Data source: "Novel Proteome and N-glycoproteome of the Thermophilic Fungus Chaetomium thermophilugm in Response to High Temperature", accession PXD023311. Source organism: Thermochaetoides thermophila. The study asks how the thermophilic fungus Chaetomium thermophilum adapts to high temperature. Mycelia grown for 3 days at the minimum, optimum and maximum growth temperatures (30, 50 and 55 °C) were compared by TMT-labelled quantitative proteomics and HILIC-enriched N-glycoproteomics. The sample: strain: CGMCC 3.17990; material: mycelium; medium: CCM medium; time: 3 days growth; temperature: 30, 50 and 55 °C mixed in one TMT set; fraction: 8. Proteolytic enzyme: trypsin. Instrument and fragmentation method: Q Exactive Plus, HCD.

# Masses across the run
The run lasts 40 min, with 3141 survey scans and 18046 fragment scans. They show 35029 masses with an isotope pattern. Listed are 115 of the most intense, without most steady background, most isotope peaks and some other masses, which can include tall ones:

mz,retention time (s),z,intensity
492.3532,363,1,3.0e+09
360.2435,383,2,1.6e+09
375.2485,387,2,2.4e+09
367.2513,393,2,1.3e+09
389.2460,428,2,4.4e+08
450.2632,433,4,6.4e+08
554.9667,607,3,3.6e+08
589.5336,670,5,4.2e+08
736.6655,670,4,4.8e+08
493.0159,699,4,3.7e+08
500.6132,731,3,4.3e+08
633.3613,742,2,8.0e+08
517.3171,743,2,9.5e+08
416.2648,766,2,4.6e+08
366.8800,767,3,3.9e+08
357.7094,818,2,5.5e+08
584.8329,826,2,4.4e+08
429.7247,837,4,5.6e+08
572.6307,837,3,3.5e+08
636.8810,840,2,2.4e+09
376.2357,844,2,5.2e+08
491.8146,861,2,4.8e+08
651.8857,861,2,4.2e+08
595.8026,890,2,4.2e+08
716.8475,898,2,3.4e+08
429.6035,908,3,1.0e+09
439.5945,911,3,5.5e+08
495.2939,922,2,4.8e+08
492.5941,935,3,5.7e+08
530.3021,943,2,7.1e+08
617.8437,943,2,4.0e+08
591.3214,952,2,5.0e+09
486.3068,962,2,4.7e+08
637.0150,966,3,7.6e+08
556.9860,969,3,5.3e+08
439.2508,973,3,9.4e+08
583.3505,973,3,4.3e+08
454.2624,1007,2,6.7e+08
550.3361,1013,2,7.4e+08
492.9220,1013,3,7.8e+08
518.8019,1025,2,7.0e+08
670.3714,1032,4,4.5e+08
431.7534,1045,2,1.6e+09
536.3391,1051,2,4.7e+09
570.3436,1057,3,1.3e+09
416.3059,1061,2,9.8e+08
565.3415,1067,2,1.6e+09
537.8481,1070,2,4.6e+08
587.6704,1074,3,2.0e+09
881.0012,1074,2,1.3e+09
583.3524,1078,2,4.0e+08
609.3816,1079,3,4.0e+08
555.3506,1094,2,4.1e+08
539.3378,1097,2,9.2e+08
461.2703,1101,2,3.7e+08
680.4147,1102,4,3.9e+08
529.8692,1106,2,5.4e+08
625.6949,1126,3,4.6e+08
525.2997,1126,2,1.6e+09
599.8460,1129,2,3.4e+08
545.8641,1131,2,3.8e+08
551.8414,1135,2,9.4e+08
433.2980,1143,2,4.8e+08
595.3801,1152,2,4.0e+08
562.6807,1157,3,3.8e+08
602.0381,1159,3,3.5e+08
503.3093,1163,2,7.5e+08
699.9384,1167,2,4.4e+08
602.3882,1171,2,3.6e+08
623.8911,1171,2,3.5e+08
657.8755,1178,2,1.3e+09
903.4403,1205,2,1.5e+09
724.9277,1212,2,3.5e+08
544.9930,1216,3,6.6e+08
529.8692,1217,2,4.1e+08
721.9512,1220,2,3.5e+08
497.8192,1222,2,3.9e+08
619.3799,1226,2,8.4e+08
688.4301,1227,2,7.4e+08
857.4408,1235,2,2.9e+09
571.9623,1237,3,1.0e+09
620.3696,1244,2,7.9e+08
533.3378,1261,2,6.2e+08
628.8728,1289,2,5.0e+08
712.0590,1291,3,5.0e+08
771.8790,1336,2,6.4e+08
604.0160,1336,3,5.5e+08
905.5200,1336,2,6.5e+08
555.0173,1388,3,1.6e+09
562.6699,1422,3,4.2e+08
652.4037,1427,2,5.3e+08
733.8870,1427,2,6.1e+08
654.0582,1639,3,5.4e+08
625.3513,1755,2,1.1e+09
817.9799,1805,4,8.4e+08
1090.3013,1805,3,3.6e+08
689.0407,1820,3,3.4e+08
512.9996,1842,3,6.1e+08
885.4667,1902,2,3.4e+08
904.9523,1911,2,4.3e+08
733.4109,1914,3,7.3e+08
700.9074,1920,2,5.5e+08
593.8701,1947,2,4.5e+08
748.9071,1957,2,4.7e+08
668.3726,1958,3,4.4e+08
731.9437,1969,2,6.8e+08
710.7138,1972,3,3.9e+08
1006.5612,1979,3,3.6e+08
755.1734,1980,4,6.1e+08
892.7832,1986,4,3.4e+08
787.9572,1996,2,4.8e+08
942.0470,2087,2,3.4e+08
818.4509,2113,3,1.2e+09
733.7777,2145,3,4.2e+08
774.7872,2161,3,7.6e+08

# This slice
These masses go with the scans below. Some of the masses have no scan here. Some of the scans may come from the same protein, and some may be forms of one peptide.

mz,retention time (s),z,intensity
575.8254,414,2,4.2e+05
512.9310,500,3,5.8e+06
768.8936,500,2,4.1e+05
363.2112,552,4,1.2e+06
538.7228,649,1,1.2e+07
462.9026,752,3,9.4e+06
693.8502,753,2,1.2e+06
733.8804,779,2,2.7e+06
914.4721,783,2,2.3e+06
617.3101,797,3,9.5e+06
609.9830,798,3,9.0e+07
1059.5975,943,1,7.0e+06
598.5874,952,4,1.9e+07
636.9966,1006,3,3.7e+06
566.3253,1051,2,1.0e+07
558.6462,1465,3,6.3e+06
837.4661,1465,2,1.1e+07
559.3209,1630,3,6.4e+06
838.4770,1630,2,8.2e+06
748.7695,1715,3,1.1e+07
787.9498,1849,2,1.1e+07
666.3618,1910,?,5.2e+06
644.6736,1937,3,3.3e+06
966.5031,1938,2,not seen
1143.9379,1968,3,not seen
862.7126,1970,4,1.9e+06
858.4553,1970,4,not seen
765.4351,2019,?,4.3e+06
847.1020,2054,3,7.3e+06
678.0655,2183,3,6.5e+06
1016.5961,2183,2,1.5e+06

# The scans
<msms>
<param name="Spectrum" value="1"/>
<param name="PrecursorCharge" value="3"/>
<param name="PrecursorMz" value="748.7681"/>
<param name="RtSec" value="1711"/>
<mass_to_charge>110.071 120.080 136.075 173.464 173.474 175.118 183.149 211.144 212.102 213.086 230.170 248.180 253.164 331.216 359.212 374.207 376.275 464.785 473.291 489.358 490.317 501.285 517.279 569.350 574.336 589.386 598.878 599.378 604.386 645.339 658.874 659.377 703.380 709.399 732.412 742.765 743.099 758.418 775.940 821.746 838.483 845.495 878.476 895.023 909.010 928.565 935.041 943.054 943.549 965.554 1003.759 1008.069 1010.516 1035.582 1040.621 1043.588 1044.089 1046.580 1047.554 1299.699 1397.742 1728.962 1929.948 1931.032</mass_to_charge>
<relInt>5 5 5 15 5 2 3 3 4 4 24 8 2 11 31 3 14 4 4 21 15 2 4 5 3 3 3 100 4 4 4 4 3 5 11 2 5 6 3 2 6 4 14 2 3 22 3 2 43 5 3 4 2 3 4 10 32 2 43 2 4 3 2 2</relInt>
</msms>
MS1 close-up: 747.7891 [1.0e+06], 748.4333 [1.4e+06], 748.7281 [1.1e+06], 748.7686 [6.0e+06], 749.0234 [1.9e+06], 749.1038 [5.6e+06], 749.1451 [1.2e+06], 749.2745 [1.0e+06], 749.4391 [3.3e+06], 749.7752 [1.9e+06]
Match: (+229.16)-EPLYISDLRPNLDLK(+229.16)
Chance of being right: 99%
Protein: E3 ubiquitin-protein ligase CHIP (CTHT_0036200, G0S7A9, Chaetomium thermophilum)
Explained peaks:
ion	m/z
y1	376.275
y2	489.358
y3	604.386
y6	928.565
y6^2	464.785
y8^2	599.378
y12^2	838.483
y13^2	895.023
y14^2	943.549
b1	359.212
b3	569.350
b4	732.412
b5	845.495
b7	1047.554
b9^2	658.874
b13^2	878.476
y14-17^2	935.041
a1	331.216
precursor-18^3	742.765
precursor-17^3	743.099
internal PL-28	183.149
internal PL	211.144
internal PN	212.102
internal PLY	374.207
Y immonium	136.075
whole tag	230.170
b9^2 iso1	659.377

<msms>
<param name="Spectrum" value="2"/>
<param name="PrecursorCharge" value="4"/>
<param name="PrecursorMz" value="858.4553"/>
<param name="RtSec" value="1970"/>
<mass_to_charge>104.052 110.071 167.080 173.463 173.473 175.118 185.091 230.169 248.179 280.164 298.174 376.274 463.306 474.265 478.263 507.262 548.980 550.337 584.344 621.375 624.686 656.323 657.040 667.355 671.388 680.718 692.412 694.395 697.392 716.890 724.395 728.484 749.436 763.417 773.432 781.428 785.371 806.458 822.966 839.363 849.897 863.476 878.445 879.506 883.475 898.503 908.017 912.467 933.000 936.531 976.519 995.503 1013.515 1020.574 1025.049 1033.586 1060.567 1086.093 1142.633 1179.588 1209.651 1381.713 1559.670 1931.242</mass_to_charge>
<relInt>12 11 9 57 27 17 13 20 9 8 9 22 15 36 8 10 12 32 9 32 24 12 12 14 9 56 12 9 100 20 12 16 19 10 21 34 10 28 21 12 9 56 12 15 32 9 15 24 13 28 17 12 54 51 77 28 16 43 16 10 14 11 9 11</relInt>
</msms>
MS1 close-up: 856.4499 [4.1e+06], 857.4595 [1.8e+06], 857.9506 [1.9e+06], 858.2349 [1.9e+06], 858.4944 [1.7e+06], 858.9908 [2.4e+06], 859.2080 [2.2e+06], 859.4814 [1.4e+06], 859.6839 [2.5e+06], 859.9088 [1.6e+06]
Match: (+229.16)-LSTYSMTPSLAPSVGSLDPEIRPIVDGLER as its M+1 isotope
Chance of being right: 90%
Protein: Uncharacterized protein (CTHT_0068620, G0SH42, Chaetomium thermophilum)
Explained peaks:
ion	m/z
y1	175.118
y4	474.265
y8	898.503
y10^2	584.344
y12^2	697.392
y16^2	883.475
y17^2	933.000
y18^2	976.519
y19^2	1025.049
y20^2	1060.567
b4	694.395
b5	781.428
b6	912.467
b7	1013.515
b11	1381.713
b5-18	763.417
b7-18	995.503
b9-18	1179.588
internal PSL-18	280.164
internal PSL	298.174
M immonium	104.052
whole tag	230.169

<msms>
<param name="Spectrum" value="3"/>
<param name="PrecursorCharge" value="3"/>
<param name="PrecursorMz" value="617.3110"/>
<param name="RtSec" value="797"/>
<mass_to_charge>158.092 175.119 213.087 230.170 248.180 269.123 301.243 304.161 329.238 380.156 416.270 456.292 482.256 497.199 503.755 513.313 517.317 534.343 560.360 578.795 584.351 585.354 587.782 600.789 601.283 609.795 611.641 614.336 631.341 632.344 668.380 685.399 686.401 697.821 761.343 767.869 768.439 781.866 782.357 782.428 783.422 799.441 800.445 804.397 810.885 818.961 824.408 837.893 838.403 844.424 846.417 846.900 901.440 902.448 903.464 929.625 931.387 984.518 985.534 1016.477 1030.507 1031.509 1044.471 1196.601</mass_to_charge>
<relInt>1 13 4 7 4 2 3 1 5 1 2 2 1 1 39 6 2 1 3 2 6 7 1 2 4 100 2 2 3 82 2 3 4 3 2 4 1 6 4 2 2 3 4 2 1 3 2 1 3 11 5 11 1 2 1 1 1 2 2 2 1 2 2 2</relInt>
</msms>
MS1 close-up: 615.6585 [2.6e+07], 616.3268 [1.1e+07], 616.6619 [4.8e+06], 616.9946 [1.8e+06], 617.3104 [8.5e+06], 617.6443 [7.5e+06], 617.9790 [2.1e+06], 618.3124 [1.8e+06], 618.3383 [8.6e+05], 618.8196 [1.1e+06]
Match: unidentified

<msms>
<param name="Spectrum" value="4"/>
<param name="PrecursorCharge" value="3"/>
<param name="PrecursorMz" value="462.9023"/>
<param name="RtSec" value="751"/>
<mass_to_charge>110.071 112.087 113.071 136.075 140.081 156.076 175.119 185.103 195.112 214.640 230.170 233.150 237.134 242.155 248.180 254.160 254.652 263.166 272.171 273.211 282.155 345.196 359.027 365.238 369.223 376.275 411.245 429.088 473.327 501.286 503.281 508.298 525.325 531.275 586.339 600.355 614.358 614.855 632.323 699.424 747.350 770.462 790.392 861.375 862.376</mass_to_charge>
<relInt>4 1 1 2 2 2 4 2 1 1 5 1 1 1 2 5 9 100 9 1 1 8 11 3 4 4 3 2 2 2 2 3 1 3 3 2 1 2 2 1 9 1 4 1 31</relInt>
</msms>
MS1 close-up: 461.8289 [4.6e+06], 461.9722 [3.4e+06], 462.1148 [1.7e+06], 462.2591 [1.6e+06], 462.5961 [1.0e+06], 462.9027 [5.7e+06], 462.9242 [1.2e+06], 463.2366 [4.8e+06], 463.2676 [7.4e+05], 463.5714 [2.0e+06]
Match: (+229.16)-DWTDDPRPR
Chance of being right: 99%
Protein: Trehalase (CTHT_0062430, G0SE50, Chaetomium thermophilum)
Explained peaks:
ion	m/z
y1	175.119
y2	272.171
y3^2	214.640
y4	525.325
y4^2	263.166
b1	345.196
b2	531.275
b3	632.323
b4	747.350
b5	862.376
y2-18	254.160
y3-17	411.245
y4-17	508.298
y4-17^2	254.652
a2	503.281
R-17 immonium	112.087
whole tag	230.170

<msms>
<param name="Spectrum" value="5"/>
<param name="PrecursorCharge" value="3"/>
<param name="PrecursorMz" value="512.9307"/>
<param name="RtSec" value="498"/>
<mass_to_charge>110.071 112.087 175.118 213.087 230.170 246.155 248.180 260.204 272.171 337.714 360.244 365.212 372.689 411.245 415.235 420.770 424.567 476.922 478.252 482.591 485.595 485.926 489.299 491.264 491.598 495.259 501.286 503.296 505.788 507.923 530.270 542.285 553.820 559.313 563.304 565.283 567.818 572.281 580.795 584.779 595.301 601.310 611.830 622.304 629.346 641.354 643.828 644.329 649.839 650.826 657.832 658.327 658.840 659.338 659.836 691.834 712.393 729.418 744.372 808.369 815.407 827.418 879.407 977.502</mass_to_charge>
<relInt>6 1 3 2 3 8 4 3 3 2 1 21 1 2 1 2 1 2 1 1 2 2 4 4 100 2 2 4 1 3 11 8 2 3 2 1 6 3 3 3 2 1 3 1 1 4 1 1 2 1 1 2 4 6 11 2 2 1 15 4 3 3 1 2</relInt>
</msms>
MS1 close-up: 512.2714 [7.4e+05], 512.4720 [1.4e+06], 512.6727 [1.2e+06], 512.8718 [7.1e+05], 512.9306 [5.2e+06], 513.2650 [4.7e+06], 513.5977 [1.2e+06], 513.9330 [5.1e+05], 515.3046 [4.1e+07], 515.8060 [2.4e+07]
Match: (+229.16)-M(+15.99)TSQDAVMRPR
Chance of being right: 99%
Protein: Uncharacterized protein (CTHT_0068620, G0SH42, Chaetomium thermophilum)
Explained peaks:
ion	m/z
y1	175.118
y2	272.171
y4	559.313
y6	729.418
y6^2	365.212
y9^2	530.270
y10^2	580.795
b2	478.252
b3	565.283
b5	808.369
b6	879.407
y3-17	411.245
y4-17	542.285
y5-17	641.354
y6-17	712.393
y7-17	827.418
y10-17^2	572.281
b3-64	501.286
b4-64	629.346
b5-64	744.372
b6-64	815.407
precursor-64^3	491.598
R-17 immonium	112.087
whole tag	230.170

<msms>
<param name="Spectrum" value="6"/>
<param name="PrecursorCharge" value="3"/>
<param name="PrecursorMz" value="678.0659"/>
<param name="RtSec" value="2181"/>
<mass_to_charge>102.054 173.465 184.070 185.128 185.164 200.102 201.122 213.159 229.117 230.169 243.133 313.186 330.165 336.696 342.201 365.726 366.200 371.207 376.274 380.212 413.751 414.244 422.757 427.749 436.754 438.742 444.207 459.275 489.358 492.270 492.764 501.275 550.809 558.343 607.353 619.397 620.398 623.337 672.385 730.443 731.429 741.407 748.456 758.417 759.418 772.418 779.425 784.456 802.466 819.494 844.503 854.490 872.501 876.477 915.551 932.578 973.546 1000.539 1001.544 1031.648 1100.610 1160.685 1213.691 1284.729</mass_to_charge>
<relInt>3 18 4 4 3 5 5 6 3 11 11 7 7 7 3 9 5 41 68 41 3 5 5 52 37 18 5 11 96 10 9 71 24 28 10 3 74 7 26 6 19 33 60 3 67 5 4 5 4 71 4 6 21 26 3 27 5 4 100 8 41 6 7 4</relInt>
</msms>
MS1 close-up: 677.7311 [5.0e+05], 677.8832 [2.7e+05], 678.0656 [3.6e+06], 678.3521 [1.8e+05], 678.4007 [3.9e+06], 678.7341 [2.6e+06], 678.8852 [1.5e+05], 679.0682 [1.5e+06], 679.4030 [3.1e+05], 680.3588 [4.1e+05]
Match: (+229.16)-SAAVNSLEVLAQMLK(+229.16)
Chance of being right: 99%
Protein: mRNA export factor GLE1 (GLE1, G0S7F3, Chaetomium thermophilum)
Explained peaks:
ion	m/z
y1	376.274
y2	489.358
y3	620.398
y4	748.456
y5	819.494
y6	932.578
y7	1031.648
y8	1160.685
b3	459.275
b4	558.343
b5	672.385
b6	759.418
b7	872.501
b8	1001.544
b9	1100.610
b10	1213.691
b11	1284.729
y4-18	730.443
y4-17	731.429
y5-17	802.466
y6-17	915.551
b6-18	741.407
b7-18	854.490
a7	844.503
a8	973.546
internal LA	185.128
internal VL-28	185.164
internal AQ	200.102
internal SL	201.122
internal VL	213.159
internal EV	229.117
internal LE	243.133
internal LAQ	313.186
internal SLE	330.165
internal LEV	342.201
internal NSLE	444.207
E immonium	102.054
whole tag	230.169

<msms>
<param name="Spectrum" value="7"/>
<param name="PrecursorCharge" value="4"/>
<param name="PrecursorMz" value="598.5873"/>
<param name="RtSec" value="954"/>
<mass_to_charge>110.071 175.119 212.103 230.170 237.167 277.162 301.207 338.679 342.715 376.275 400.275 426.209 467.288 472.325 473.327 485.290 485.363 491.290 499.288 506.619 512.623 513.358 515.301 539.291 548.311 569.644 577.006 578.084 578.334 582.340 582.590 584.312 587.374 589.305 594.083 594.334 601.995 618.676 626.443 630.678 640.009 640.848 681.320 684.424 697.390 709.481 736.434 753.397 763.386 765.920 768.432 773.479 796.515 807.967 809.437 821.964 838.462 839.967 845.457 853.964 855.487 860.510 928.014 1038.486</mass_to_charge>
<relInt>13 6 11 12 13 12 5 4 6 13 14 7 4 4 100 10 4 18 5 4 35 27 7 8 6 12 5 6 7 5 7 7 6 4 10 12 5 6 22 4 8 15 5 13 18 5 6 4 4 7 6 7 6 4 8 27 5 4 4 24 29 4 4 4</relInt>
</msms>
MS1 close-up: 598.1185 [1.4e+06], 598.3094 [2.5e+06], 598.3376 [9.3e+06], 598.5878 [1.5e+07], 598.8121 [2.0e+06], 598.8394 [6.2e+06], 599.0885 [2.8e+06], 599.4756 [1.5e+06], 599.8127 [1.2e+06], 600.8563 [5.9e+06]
Match: (+229.16)-AVILM(+15.99)SHLGRPN(+0.98)GNPNPK(+229.16) as its M+1 isotope
Chance of being right: 90%
Protein: Phosphoglycerate kinase (CTHT_0037370, G0S7X8, Chaetomium thermophilum)
Explained peaks:
ion	m/z
y1	376.275
y2	473.327
y2^2	237.167
y3	587.374
y4	684.424
y4^2	342.715
y6	855.487
y10^2	640.848
y11^2	697.390
y12^2	765.920
y13^2	809.437
b1	301.207
b2	400.275
b3	513.358
b4	626.443
b5	773.479
b6	860.510
b7^2	499.288
b12^2	768.432
b12^3	512.623
b14^2	853.964
b14^3	569.644
b15^3	601.995
b16^3	640.009
y6-17	838.462
b5-64	709.481
b6-64	796.515
b14-17^2	845.457
a3	485.363
precursor-64^4	582.340
precursor-17^4	594.083
internal NP	212.103
internal GRPN(+0.98)	426.209
H immonium	110.071
whole tag	230.170
precursor-64^4 iso1	582.590
precursor-17^4 iso1	594.334

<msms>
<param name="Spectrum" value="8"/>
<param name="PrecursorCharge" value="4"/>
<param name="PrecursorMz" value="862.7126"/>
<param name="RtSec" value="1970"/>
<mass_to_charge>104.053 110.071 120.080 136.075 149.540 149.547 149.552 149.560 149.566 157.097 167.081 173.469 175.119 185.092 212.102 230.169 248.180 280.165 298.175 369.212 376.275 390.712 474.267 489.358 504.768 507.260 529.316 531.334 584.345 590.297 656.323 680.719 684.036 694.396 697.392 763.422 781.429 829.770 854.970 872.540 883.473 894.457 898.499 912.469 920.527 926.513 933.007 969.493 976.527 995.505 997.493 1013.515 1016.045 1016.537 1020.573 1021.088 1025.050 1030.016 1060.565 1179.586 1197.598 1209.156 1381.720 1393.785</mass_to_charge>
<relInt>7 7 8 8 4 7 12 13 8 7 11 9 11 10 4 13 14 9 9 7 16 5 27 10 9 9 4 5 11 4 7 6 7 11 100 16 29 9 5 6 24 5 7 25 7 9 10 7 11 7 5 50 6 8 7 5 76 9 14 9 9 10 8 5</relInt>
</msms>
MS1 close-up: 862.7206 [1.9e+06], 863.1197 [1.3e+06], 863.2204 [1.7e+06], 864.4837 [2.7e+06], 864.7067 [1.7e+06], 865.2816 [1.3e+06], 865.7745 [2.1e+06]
Match: (+229.16)-LSTYSMTP(+15.99)SLAPSVGSLDPEIRPIVDGLER as its M+2 isotope
Chance of being right: 50%
Close rivals: (+229.16)-LSTYSMTPSLAP(+15.99)SVGSLDPEIRPIVDGLER as its M+2 isotope (prob. 40%)
The site of the modification is ambiguous.
Protein: Uncharacterized protein (CTHT_0068620, G0SH42, Chaetomium thermophilum)
Explained peaks (best match):
ion	m/z
y1	175.119
y4	474.267
y8	898.499
y10^2	584.345
y12	1393.785
y12^2	697.392
y15^2	854.970
y16^2	883.473
y17^2	933.007
y18^2	976.527
y19^2	1025.050
y20^2	1060.565
b3	531.334
b4	694.396
b5	781.429
b6	912.469
b7	1013.515
y19-18^2	1016.045
y19-17^2	1016.537
b5-18	763.422
b6-18	894.457
b7-18	995.505
internal VG	157.097
internal PS-18	167.081
internal PS	185.092
internal SLAP	369.212
M immonium	104.053
Y immonium	136.075
whole tag	230.169

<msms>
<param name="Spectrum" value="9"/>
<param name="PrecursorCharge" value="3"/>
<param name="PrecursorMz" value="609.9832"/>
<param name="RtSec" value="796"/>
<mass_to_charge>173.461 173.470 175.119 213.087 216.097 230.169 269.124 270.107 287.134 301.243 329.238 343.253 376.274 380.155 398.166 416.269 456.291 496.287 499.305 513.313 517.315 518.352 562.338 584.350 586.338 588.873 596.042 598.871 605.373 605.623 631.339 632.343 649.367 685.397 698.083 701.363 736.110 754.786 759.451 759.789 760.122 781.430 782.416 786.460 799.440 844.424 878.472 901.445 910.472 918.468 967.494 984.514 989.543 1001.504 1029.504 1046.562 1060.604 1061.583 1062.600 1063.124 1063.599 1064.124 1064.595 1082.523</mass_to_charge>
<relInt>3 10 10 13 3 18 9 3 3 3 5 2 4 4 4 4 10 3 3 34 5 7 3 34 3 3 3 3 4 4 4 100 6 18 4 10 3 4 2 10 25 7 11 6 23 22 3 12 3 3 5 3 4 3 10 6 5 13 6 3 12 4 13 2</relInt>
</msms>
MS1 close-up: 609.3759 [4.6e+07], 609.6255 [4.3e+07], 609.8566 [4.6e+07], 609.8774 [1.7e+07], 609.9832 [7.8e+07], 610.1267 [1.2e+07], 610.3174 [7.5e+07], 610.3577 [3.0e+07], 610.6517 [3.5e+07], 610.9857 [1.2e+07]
Match: (+229.16)-VSTDPDGQNTAGPAIR
Chance of being right: 99%
Protein: D-xylose 1-dehydrogenase (NADP(+), D-xylono-1,5-lactone-forming) (CTHT_0008410, G0S017, Chaetomium thermophilum)
Explained peaks:
ion	m/z
y1	175.119
y4	456.291
y5	513.313
y6	584.350
y7	685.397
y8	799.440
y10	984.514
b1	329.238
b2	416.269
b3	517.315
b4	632.343
b6	844.424
b7	901.445
b8	1029.504
y5-17	496.287
y8-18	781.430
y8-17	782.416
y9-17	910.472
y10-17	967.494
y11-17	1082.523
b3-18	499.305
a1	301.243
a8	1001.504
internal DP	213.087
internal NT	216.097
internal NTA-18	269.124
internal PDG	270.107
internal NTA	287.134
internal PDGQ	398.166
whole tag	230.169
Probable co-eluting peptide: (+229.16)-IYK(+229.16)PAK(+229.16)PATQSGEK(+229.16) (4+), giving y1 376.274, y3 562.338, y4 649.367, y6 878.472, y8 1046.562

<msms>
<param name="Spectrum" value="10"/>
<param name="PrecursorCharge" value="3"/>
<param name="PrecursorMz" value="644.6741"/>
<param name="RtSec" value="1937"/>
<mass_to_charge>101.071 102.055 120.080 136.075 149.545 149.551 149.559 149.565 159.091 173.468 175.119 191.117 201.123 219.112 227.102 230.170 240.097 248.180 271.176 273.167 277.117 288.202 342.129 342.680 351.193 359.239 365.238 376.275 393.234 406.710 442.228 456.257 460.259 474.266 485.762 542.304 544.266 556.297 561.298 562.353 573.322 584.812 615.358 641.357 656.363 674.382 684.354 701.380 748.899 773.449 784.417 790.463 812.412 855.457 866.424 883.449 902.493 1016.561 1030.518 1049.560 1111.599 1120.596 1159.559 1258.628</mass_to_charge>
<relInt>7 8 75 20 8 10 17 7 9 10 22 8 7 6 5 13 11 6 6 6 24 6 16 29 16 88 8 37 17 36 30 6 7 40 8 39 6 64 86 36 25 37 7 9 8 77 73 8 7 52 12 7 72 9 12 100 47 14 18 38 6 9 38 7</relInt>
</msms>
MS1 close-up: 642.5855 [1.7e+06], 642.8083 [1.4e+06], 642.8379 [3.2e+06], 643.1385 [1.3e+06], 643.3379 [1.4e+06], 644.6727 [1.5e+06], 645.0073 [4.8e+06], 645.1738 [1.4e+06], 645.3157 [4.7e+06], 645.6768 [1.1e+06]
Match: (+229.16)-YYQQAFEVLSN(+0.98)ALR
Chance of being right: 99%
Protein: Cellobiose dehydrogenase-like protein (CTHT_0022390, G0S434, Chaetomium thermophilum)
Explained peaks:
ion	m/z
y1	175.119
y2	288.202
y3	359.239
y4	474.266
y5	561.298
y6	674.382
y7	773.449
y8	902.493
y9	1049.560
y10	1120.596
b1	393.234
b2	556.297
b3	684.354
b4	812.412
b5	883.449
b6	1030.518
b7	1159.559
b8	1258.628
y2-17	271.176
y4-18	456.257
y5-17	544.266
b5-17	866.424
a1	365.238
a3	656.363
a4	784.417
a5	855.457
internal AF-28	191.117
internal LS	201.123
internal AF	219.112
internal FE	277.117
Q immonium	101.071
E immonium	102.055
F immonium	120.080
Y immonium	136.075
whole tag	230.170

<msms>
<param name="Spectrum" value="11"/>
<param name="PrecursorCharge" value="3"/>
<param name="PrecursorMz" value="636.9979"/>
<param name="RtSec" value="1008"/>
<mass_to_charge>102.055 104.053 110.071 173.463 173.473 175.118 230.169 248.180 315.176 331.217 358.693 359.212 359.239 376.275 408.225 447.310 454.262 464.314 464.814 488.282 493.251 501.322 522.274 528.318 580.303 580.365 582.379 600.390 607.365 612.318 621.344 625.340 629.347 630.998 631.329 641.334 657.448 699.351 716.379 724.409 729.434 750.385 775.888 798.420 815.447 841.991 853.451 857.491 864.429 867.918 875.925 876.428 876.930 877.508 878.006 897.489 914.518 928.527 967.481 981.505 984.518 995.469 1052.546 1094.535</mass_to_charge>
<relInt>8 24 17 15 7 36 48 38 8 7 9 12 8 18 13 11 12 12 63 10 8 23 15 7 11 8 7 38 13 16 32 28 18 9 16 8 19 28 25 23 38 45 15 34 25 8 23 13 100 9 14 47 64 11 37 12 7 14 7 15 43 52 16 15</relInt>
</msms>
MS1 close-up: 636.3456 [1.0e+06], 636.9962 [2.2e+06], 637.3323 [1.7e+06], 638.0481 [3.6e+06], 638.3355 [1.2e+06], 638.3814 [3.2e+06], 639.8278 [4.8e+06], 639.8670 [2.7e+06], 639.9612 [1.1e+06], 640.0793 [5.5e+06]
Match: (+229.16)-EYVENMVVSPSNRR
Chance of being right: 99%
Protein: Cellobiose dehydrogenase-like protein (CTHT_0022390, G0S434, Chaetomium thermophilum)
Explained peaks:
ion	m/z
y1	175.118
y2	331.217
y5	629.347
y5^2	315.176
y6	716.379
y6^2	358.693
y7	815.447
y7^2	408.225
y8	914.518
y10^2	580.303
y13^2	775.888
b1	359.212
b2	522.274
b3	621.344
b4	750.385
b5	864.429
b6	995.469
b7	1094.535
y5-17	612.318
y6-17	699.351
y7-17	798.420
y8-17	897.489
precursor-18^3	630.998
E immonium	102.055
M immonium	104.053
whole tag	230.169
precursor-18^3 iso1	631.329

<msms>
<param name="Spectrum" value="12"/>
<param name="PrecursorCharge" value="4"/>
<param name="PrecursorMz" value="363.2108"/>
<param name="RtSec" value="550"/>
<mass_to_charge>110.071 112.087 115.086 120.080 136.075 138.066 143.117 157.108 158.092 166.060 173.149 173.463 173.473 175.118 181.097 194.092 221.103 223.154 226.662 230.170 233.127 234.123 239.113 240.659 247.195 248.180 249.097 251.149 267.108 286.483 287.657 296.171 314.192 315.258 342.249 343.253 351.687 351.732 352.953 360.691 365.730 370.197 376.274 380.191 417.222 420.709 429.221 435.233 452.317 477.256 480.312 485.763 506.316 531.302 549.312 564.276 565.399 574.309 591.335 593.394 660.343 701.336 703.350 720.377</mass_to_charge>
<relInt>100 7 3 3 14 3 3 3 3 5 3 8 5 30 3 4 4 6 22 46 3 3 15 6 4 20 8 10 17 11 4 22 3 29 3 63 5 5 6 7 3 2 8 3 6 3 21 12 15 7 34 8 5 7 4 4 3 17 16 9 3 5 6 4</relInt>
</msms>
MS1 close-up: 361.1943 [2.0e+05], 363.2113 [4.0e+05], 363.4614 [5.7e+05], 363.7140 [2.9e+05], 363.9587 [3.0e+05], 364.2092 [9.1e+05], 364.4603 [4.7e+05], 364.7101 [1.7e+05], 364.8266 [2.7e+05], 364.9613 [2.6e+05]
Match: (+229.16)-LHLHEPYRR
Chance of being right: 99%
Protein: Trehalase (CTHT_0062430, G0SE50, Chaetomium thermophilum)
Explained peaks:
ion	m/z
y1	175.118
y4	591.335
y4^2	296.171
y5	720.377
y5^2	360.691
y6^2	429.221
y6^3	286.483
y7^2	485.763
b1	343.253
b2	480.312
b2^2	240.659
b3	593.394
b4^2	365.730
y1-18	157.108
y1-17	158.092
y2-17	314.192
y3-17	477.256
y4-17	574.309
y4-17^2	287.657
y5-17	703.350
y5-18^2	351.687
y6-17^2	420.709
a1	315.258
a2	452.317
a3	565.399
internal HL-28	223.154
internal HE-28	239.113
internal HE-18	249.097
internal HL	251.149
internal HE	267.108
internal LHE	380.191
internal PYR	417.222
H immonium	110.071
R-17 immonium	112.087
Y immonium	136.075
whole tag	230.170

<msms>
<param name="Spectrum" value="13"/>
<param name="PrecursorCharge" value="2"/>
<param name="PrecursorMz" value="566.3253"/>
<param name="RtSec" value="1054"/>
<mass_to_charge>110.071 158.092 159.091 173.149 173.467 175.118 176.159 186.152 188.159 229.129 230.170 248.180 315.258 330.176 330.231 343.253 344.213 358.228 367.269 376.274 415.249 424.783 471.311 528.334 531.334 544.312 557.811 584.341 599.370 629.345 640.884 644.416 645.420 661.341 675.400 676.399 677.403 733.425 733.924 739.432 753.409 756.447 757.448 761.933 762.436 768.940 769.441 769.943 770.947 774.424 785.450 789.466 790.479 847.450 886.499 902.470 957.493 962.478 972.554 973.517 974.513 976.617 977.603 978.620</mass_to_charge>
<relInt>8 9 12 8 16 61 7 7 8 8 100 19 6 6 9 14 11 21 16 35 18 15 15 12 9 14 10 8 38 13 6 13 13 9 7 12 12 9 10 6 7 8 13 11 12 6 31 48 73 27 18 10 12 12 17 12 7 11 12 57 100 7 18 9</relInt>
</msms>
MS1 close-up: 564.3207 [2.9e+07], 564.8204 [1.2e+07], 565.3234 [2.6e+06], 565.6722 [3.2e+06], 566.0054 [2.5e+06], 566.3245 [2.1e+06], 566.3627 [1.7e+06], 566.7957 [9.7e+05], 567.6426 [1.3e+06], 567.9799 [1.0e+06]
Match: (+229.16)-QLQWTAR
Chance of being right: 99%
Protein: Cellobiose dehydrogenase-like protein (CTHT_0022390, G0S434, Chaetomium thermophilum)
Explained peaks:
ion	m/z
y1	175.118
y5	661.341
y6	774.424
b1	358.228
b2	471.311
b3	599.370
b4	785.450
b5	886.499
y1-17	158.092
y2-17	229.129
y3-17	330.176
a1	330.231
precursor-17^2	557.811
W immonium	159.091
whole tag	230.170

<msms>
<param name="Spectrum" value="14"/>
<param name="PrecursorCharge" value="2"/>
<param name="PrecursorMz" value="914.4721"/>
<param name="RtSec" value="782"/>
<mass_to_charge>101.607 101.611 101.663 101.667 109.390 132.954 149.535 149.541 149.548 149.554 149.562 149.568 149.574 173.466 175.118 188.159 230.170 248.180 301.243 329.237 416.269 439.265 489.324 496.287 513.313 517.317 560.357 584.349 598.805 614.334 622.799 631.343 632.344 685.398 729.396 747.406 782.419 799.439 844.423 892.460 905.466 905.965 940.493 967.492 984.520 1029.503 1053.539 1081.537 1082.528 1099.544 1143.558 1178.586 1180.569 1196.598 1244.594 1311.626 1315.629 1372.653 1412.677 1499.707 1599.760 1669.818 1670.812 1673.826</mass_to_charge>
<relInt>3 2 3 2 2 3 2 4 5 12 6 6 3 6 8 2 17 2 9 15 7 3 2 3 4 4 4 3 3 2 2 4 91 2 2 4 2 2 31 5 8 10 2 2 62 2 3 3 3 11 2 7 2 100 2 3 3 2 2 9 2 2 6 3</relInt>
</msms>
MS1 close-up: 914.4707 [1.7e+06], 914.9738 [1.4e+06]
The same neutral mass as scan 9, at another charge and at about the same time. The peaks in common include scan 9's b6, b8, y1, y5, y6, y7, y8 and y10.
Match: (+229.16)-VSTDPDGQNTAGPAIR
Chance of being right: 99%
Protein: D-xylose 1-dehydrogenase (NADP(+), D-xylono-1,5-lactone-forming) (CTHT_0008410, G0S017, Chaetomium thermophilum)
Explained peaks:
ion	m/z
y1	175.118
y5	513.313
y6	584.349
y7	685.398
y8	799.439
y10	984.520
y11	1099.544
y12	1196.598
y12^2	598.805
y13	1311.626
y14	1412.677
y15	1499.707
b1	329.237
b2	416.269
b3	517.317
b4	632.344
b5	729.396
b6	844.423
b8	1029.503
b10	1244.594
b11	1315.629
b12	1372.653
y4-17	439.265
y5-17	496.287
y8-17	782.419
y10-17	967.492
y11-18	1081.537
y11-17	1082.528
y12-18	1178.586
b4-18	614.334
a1	301.243
a3	489.324
precursor-18^2	905.466
precursor-17^2	905.965
whole tag	230.170

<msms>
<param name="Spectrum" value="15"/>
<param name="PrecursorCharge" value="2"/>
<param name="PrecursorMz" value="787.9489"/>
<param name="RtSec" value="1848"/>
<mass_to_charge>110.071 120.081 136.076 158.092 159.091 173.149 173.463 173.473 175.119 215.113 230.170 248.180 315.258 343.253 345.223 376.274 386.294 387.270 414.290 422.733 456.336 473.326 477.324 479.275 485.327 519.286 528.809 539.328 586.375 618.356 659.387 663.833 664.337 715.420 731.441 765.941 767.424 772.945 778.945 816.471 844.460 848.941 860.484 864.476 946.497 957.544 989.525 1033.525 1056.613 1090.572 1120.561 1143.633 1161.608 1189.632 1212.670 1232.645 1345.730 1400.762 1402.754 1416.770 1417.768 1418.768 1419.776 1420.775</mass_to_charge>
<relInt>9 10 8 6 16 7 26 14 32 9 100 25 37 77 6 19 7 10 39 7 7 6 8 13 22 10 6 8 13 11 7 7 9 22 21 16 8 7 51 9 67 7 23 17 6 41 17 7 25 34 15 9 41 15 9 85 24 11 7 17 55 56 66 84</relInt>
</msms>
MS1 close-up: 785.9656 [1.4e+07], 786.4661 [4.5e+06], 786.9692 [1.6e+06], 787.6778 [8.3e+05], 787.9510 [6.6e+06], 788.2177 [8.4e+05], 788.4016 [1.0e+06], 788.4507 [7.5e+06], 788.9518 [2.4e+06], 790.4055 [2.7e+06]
Match: (+229.16)-LAATEEIVSSLGR
Chance of being right: 99%
Protein: Thioredoxin-like fold domain-containing protein (CTHT_0051560, G0SDF1, Chaetomium thermophilum)
Explained peaks:
ion	m/z
y1	175.119
y3	345.223
y5	519.286
y6	618.356
y7	731.441
y8	860.484
y9	989.525
y10	1090.572
y11	1161.608
y12	1232.645
b1	343.253
b2	414.290
b3	485.327
b4	586.375
b5	715.420
b6	844.460
b7	957.544
b8	1056.613
b9	1143.633
y1-17	158.092
y2-17	215.113
b10-18	1212.670
a1	315.258
a2	386.294
precursor-18^2	778.945
whole tag	230.170

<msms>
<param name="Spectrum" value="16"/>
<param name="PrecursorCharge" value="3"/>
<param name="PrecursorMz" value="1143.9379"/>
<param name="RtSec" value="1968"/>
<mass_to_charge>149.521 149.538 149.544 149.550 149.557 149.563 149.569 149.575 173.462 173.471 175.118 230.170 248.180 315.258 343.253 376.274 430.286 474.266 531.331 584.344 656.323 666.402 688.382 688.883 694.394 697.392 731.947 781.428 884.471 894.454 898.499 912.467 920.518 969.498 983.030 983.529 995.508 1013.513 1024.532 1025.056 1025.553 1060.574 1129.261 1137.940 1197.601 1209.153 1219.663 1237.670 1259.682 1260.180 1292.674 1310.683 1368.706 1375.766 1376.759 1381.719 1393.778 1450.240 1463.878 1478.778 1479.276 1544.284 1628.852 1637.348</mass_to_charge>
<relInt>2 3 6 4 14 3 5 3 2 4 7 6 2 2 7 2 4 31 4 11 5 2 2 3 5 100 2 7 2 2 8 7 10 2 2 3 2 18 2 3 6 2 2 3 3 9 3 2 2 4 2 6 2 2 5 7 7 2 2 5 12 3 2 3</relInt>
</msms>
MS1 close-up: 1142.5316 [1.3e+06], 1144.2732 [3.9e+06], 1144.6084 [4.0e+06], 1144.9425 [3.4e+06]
Match: (+229.16)-LSTYSMTPSLAPSVGSLDPEIRPIVDGLER
Chance of being right: 99%
Protein: Uncharacterized protein (CTHT_0068620, G0SH42, Chaetomium thermophilum)
Explained peaks:
ion	m/z
y1	175.118
y4	474.266
y8	898.499
y10^2	584.344
y12	1393.778
y12^2	697.392
y19^2	1025.056
y20^2	1060.574
y23^2	1209.153
y24^2	1259.682
y26^2	1368.706
y27^2	1450.240
y29^2	1544.284
b1	343.253
b2	430.286
b3	531.331
b4	694.394
b5	781.428
b6	912.467
b7	1013.513
b9	1197.601
b10	1310.683
b11	1381.719
b12	1478.778
y12-18	1375.766
y12-17	1376.759
y12-18^2	688.382
y12-17^2	688.883
b6-18	894.454
b7-18	995.508
b10-18	1292.674
a1	315.258
a4	666.402
a6	884.471
precursor-18^3	1137.940
whole tag	230.170
y19^2 iso1	1025.553
y24^2 iso1	1260.180

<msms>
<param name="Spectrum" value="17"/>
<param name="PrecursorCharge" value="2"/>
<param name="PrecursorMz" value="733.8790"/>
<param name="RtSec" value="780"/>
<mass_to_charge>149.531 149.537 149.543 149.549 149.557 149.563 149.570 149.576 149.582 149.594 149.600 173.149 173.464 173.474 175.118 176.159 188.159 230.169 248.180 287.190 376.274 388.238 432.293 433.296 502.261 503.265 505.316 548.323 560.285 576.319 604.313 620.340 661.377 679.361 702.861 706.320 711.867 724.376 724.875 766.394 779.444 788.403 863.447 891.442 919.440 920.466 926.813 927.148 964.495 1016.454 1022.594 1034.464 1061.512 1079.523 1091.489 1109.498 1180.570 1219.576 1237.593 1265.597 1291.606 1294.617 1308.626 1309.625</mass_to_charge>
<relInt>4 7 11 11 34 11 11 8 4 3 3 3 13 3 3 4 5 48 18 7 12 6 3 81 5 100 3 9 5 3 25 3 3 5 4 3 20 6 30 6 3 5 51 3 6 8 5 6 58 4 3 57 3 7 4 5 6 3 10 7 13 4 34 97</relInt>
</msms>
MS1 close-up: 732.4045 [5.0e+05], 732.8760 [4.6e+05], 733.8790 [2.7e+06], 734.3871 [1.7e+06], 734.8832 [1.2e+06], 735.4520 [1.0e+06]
Match: (+229.16)-GTDTPSMDGK(+229.16)
Chance of being right: 99%
Protein: Cellobiose dehydrogenase-like protein (CTHT_0022390, G0S434, Chaetomium thermophilum)
Explained peaks:
ion	m/z
y1	376.274
y2	433.296
y3	548.323
y4	679.361
y5	766.394
y6	863.447
y7	964.495
y8	1079.523
y9	1180.570
b1	287.190
b2	388.238
b3	503.265
b4	604.313
b6	788.403
b7	919.440
b8	1034.464
b9	1091.489
y8-18	1061.512
b8-18	1016.454
a4	576.319
a7	891.442
precursor-18^2	724.875
whole tag	230.169

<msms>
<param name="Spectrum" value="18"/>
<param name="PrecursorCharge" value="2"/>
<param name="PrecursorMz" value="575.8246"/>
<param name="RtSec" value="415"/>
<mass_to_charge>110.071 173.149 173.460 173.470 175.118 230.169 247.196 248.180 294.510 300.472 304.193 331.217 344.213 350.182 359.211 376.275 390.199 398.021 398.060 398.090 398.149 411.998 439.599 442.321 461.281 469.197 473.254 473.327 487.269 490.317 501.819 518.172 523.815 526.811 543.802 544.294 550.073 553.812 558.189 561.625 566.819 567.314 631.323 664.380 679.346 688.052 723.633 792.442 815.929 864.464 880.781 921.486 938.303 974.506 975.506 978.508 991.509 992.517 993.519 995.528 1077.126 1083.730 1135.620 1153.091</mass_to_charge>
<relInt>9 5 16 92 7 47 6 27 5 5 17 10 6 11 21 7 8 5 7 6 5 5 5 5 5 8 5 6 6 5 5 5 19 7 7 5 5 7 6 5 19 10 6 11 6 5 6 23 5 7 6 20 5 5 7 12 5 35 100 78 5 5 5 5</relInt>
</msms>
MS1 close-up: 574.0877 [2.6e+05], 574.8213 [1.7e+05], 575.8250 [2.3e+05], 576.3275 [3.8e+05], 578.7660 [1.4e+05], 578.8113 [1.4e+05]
Match: (+229.16)-EQGSSGK(+229.16)
Chance of being right: 70%
Protein: Putative fkbp12-associated protein (CTHT_0056760, G0SCC8, Chaetomium thermophilum), if the peptide is right
Explained peaks:
ion	m/z
y1	376.275
y5	664.380
y6	792.442
b1	359.211
b2	487.269
b3	544.294
b4	631.323
a1	331.217
precursor-18^2	566.819
precursor-17^2	567.314
whole tag	230.169

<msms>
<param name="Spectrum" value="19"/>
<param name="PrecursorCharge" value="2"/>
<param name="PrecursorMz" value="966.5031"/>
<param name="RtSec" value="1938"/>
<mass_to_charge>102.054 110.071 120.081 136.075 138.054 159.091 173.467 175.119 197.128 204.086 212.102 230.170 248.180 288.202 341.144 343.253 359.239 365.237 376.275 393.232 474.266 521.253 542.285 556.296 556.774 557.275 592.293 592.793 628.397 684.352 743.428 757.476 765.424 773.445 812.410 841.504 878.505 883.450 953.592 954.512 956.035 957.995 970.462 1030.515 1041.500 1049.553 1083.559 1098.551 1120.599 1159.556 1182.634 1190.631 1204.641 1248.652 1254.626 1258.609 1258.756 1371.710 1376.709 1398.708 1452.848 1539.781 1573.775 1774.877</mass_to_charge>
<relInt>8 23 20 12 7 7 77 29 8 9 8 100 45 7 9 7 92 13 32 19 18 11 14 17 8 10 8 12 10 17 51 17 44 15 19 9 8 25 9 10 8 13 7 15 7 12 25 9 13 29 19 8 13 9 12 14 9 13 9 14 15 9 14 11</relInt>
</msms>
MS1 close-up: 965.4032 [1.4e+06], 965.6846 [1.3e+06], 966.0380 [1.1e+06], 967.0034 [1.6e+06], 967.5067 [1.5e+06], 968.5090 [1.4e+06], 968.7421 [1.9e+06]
The same neutral mass as scan 10, at another charge and at about the same time. Shared peaks include scan 10's b7, y1, y2, y3, y4, y7, y9 and y10.
Match: (+229.16)-YYQQAFEVLSN(+0.98)ALR
Chance of being right: 99%
Protein: Cellobiose dehydrogenase-like protein (CTHT_0022390, G0S434, Chaetomium thermophilum)
Explained peaks:
ion	m/z
y1	175.119
y2	288.202
y3	359.239
y4	474.266
y7	773.445
y9	1049.553
y10	1120.599
y11	1248.652
y12	1376.709
y13	1539.781
b1	393.232
b2	556.296
b3	684.352
b4	812.410
b5	883.450
b6	1030.515
b7	1159.556
b9	1371.710
b11	1573.775
a1	365.237
precursor-17^2	957.995
E immonium	102.054
F immonium	120.081
Y immonium	136.075
whole tag	230.170

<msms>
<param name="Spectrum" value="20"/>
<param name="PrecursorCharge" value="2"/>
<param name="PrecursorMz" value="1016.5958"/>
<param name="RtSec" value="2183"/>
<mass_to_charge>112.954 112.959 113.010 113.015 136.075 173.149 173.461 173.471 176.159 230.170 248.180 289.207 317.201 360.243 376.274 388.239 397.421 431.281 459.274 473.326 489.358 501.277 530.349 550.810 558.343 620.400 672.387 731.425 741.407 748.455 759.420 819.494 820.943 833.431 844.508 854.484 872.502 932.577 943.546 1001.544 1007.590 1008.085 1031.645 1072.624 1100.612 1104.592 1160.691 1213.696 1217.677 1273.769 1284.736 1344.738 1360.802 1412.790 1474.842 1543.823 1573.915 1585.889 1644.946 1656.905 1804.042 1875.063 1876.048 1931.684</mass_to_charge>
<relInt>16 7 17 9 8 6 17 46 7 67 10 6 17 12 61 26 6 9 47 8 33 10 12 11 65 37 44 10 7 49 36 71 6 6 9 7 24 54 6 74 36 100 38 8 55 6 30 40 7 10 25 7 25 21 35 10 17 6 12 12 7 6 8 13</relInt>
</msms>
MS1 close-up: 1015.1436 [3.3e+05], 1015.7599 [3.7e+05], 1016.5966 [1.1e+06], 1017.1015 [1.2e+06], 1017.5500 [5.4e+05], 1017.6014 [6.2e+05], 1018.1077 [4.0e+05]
The same neutral mass as scan 6, at another charge and at about the same time. The peaks in common include scan 6's y1, y2, y3, y4, y5, y6, y7 and y8.
Match: (+229.16)-SAAVNSLEVLAQMLK(+229.16)
Chance of being right: 99%
Protein: mRNA export factor GLE1 (GLE1, G0S7F3, Chaetomium thermophilum)
Explained peaks:
ion	m/z
y1	376.274
y2	489.358
y3	620.400
y4	748.455
y5	819.494
y6	932.577
y7	1031.645
y8	1160.691
y9	1273.769
y10	1360.802
y11	1474.842
y12	1573.915
y13	1644.946
b1	317.201
b2	388.239
b3	459.274
b4	558.343
b5	672.387
b6	759.420
b7	872.502
b8	1001.544
b9	1100.612
b10	1213.696
b11	1284.736
b12	1412.790
b13	1543.823
b14	1656.905
y4-17	731.425
b6-18	741.407
b7-18	854.484
a1	289.207
a2	360.243
a3	431.281
a4	530.349
a7	844.508
precursor-18^2	1007.590
precursor-17^2	1008.085
whole tag	230.170

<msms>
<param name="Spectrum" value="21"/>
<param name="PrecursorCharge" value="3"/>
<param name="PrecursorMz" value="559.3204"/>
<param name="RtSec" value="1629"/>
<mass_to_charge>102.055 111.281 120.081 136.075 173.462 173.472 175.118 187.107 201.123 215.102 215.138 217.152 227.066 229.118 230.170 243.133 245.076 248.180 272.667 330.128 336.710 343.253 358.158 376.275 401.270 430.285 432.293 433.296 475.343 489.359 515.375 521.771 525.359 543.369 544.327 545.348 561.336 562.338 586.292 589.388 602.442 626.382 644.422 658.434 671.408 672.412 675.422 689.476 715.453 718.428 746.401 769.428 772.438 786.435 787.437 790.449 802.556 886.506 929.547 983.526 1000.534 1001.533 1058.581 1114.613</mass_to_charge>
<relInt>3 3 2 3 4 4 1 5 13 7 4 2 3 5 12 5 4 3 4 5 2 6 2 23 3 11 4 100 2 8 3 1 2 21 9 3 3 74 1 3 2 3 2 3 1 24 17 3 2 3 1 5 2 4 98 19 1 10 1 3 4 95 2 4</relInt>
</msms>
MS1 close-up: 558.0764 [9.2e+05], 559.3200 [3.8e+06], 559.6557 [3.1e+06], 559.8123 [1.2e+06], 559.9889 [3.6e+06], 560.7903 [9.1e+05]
Match: (+229.16)-LSIEDVDLQ(+0.98)GK(+229.16)
Chance of being right: 99%
Protein: Phosphoglycerate kinase (CTHT_0037370, G0S7X8, Chaetomium thermophilum)
Explained peaks:
ion	m/z
y1	376.275
y2	433.296
y2^2	217.152
y3	562.338
y4	675.422
y5	790.449
b1	343.253
b2	430.285
b3	543.369
b4	672.412
b5	787.437
b6	886.506
b7	1001.533
b8	1114.613
y3-18	544.327
y5-18	772.438
b3-18	525.359
b5-18	769.428
b7-18	983.526
a3	515.375
internal DV-28	187.107
internal SI	201.123
internal DV	215.102
internal IE-28	215.138
internal ED-18	227.066
internal DL	229.118
internal IE	243.133
internal ED	245.076
internal DVD	330.128
internal IED	358.158
E immonium	102.055
whole tag	230.170

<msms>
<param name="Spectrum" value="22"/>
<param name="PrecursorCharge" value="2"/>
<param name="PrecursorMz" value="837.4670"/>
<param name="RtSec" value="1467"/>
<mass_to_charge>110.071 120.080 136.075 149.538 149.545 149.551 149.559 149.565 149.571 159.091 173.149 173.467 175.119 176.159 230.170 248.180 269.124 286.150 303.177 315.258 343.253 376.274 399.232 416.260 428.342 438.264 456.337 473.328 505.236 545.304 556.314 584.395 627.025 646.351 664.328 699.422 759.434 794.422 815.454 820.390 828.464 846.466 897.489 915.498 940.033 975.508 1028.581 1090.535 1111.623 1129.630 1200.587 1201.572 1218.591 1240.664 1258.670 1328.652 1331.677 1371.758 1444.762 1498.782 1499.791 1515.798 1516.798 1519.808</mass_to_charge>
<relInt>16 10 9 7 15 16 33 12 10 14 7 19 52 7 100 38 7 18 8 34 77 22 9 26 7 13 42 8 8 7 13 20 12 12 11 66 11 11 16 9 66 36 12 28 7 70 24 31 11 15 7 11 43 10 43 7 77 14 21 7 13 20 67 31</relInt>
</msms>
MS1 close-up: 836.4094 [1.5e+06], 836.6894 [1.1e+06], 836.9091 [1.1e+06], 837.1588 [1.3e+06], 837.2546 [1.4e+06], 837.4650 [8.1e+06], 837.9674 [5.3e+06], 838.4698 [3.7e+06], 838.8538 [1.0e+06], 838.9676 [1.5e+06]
Match: (+229.16)-LLQDESLTEIQR
Chance of being right: 99%
Protein: E3 ubiquitin-protein ligase CHIP (CTHT_0036200, G0S7A9, Chaetomium thermophilum)
Explained peaks:
ion	m/z
y1	175.119
y2	303.177
y3	416.260
y4	545.304
y5	646.351
y6	759.434
y7	846.466
y8	975.508
y9	1090.535
y10	1218.591
y11	1331.677
b1	343.253
b2	456.337
b3	584.395
b4	699.422
b5	828.464
b6	915.498
b7	1028.581
b8	1129.630
b9	1258.670
b10	1371.758
y2-17	286.150
y3-17	399.232
y10-18	1200.587
y10-17	1201.572
b6-18	897.489
b8-18	1111.623
b9-18	1240.664
a1	315.258
a2	428.342
whole tag	230.170

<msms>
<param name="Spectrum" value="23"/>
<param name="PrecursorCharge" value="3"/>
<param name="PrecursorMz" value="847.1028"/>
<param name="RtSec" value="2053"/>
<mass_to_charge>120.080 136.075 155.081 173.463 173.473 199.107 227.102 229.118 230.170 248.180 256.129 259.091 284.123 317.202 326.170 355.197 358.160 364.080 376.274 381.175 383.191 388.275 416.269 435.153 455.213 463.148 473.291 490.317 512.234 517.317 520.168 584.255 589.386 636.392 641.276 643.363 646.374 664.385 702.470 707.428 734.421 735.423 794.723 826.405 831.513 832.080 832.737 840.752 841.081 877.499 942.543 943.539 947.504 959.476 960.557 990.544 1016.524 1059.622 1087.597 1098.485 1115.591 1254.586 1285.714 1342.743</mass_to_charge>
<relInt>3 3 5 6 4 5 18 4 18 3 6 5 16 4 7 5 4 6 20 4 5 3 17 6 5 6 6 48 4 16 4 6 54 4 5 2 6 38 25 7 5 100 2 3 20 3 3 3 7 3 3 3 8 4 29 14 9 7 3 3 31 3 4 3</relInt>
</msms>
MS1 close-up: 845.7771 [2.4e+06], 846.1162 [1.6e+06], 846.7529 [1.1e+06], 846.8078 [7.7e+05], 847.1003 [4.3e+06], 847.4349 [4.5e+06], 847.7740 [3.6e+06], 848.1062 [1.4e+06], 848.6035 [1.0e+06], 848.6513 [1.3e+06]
Match: (+229.16)-SVTFAPDC(+47.98)VGPEVEEIVNK(+229.16)
Chance of being right: 90%
Protein: Phosphoglycerate kinase (CTHT_0037370, G0S7X8, Chaetomium thermophilum)
Explained peaks:
ion	m/z
y1	376.274
y2	490.317
y3	589.386
y4	702.470
y5	831.513
y6	960.557
y7	1059.622
y9	1285.714
y9^2	643.363
y10	1342.743
b1	317.202
b2	416.269
b3	517.317
b4	664.385
b5	735.423
b7	947.504
b10	1254.586
y2-17	473.291
y6-18	942.543
b4-18	646.374
a2	388.275
a4	636.392
a5	707.428
internal GP	155.081
internal PE-28	199.107
internal PE	227.102
internal EV	229.118
internal EE	259.091
internal APD	284.123
internal PEV	326.170
internal EVE	358.160
internal PDC(+47.98)	364.080
internal VGPE	383.191
internal PEVE	455.213
internal PDC(+47.98)V	463.148
internal PDC(+47.98)VG	520.168
internal PEVEE	584.255
F immonium	120.080
whole tag	230.170
y6-18 iso1	943.539

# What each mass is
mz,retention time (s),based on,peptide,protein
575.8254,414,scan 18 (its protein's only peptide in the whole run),(+229.16)-EQGSSGK(+229.16) (uncertain),"Putative fkbp12-associated protein (G0SCC8), if the peptide is right (rests on one peptide)"
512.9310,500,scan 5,(+229.16)-M(+15.99)TSQDAVMRPR,Uncharacterized protein (G0SH42)
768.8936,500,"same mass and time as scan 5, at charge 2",(+229.16)-M(+15.99)TSQDAVMRPR,Uncharacterized protein (G0SH42)
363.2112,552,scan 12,(+229.16)-LHLHEPYRR,Trehalase (G0SE50)
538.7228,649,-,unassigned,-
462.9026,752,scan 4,(+229.16)-DWTDDPRPR,Trehalase (G0SE50)
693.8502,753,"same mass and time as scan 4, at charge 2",(+229.16)-DWTDDPRPR,Trehalase (G0SE50)
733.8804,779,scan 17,(+229.16)-GTDTPSMDGK(+229.16),Cellobiose dehydrogenase-like protein (G0S434)
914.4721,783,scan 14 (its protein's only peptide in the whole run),(+229.16)-VSTDPDGQNTAGPAIR,"D-xylose 1-dehydrogenase (NADP(+), D-xylono-1,5-lactone-forming) (G0S017) (rests on one peptide)"
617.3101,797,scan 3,unassigned,-
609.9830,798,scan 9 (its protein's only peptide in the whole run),(+229.16)-VSTDPDGQNTAGPAIR,"D-xylose 1-dehydrogenase (NADP(+), D-xylono-1,5-lactone-forming) (G0S017) (rests on one peptide)"
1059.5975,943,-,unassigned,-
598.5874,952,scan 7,(+229.16)-AVILM(+15.99)SHLGRPN(+0.98)GNPNPK(+229.16) as its M+1 isotope,Phosphoglycerate kinase (G0S7X8)
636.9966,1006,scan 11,(+229.16)-EYVENMVVSPSNRR,Cellobiose dehydrogenase-like protein (G0S434)
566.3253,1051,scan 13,(+229.16)-QLQWTAR,Cellobiose dehydrogenase-like protein (G0S434)
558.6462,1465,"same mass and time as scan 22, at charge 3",(+229.16)-LLQDESLTEIQR,E3 ubiquitin-protein ligase CHIP (G0S7A9)
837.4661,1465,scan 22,(+229.16)-LLQDESLTEIQR,E3 ubiquitin-protein ligase CHIP (G0S7A9)
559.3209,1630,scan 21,(+229.16)-LSIEDVDLQ(+0.98)GK(+229.16),Phosphoglycerate kinase (G0S7X8)
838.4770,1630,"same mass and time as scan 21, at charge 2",(+229.16)-LSIEDVDLQ(+0.98)GK(+229.16),Phosphoglycerate kinase (G0S7X8)
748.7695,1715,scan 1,(+229.16)-EPLYISDLRPNLDLK(+229.16),E3 ubiquitin-protein ligase CHIP (G0S7A9)
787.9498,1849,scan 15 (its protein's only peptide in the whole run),(+229.16)-LAATEEIVSSLGR,Thioredoxin-like fold domain-containing protein (G0SDF1) (rests on one peptide)
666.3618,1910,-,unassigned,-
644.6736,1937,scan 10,(+229.16)-YYQQAFEVLSN(+0.98)ALR,Cellobiose dehydrogenase-like protein (G0S434)
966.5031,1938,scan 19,(+229.16)-YYQQAFEVLSN(+0.98)ALR,Cellobiose dehydrogenase-like protein (G0S434)
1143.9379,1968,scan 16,(+229.16)-LSTYSMTPSLAPSVGSLDPEIRPIVDGLER,Uncharacterized protein (G0SH42)
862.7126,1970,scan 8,(+229.16)-LSTYSMTP(+15.99)SLAPSVGSLDPEIRPIVDGLER as its M+2 isotope (site uncertain),Uncharacterized protein (G0SH42)
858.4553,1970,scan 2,(+229.16)-LSTYSMTPSLAPSVGSLDPEIRPIVDGLER as its M+1 isotope,Uncharacterized protein (G0SH42)
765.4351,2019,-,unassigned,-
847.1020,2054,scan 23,(+229.16)-SVTFAPDC(+47.98)VGPEVEEIVNK(+229.16),Phosphoglycerate kinase (G0S7X8)
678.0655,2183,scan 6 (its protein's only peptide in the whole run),(+229.16)-SAAVNSLEVLAQMLK(+229.16),GLE1 (rests on one peptide)
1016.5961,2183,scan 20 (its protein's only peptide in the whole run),(+229.16)-SAAVNSLEVLAQMLK(+229.16),GLE1 (rests on one peptide)

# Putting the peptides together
- Scans 1 and 22: 2 peptides of E3 ubiquitin-protein ligase CHIP (CTHT_0036200, G0S7A9, Chaetomium thermophilum). These scans cover residues 154-165 and 241-255 of its 271 residues.
- Scans 2, 5, 8 and 16: 2 peptides of Uncharacterized protein (CTHT_0068620, G0SH42, Chaetomium thermophilum). These scans cover residues 65-94 and 133-143 of its 158 residues.
- Scans 4 and 12: 2 peptides of Trehalase (CTHT_0062430, G0SE50, Chaetomium thermophilum). These scans cover residues 74-82 and 213-221 of its 756 residues.
- Scans 7, 21 and 23: 3 peptides of Phosphoglycerate kinase (CTHT_0037370, G0S7X8, Chaetomium thermophilum). These scans cover residues 7-17, 58-75 and 92-110 of its 418 residues.
- Scans 10, 11, 13, 17 and 19: 4 peptides of Cellobiose dehydrogenase-like protein (CTHT_0022390, G0S434, Chaetomium thermophilum). These scans cover residues 382-391, 393-406, 618-624 and 708-721 of its 832 residues.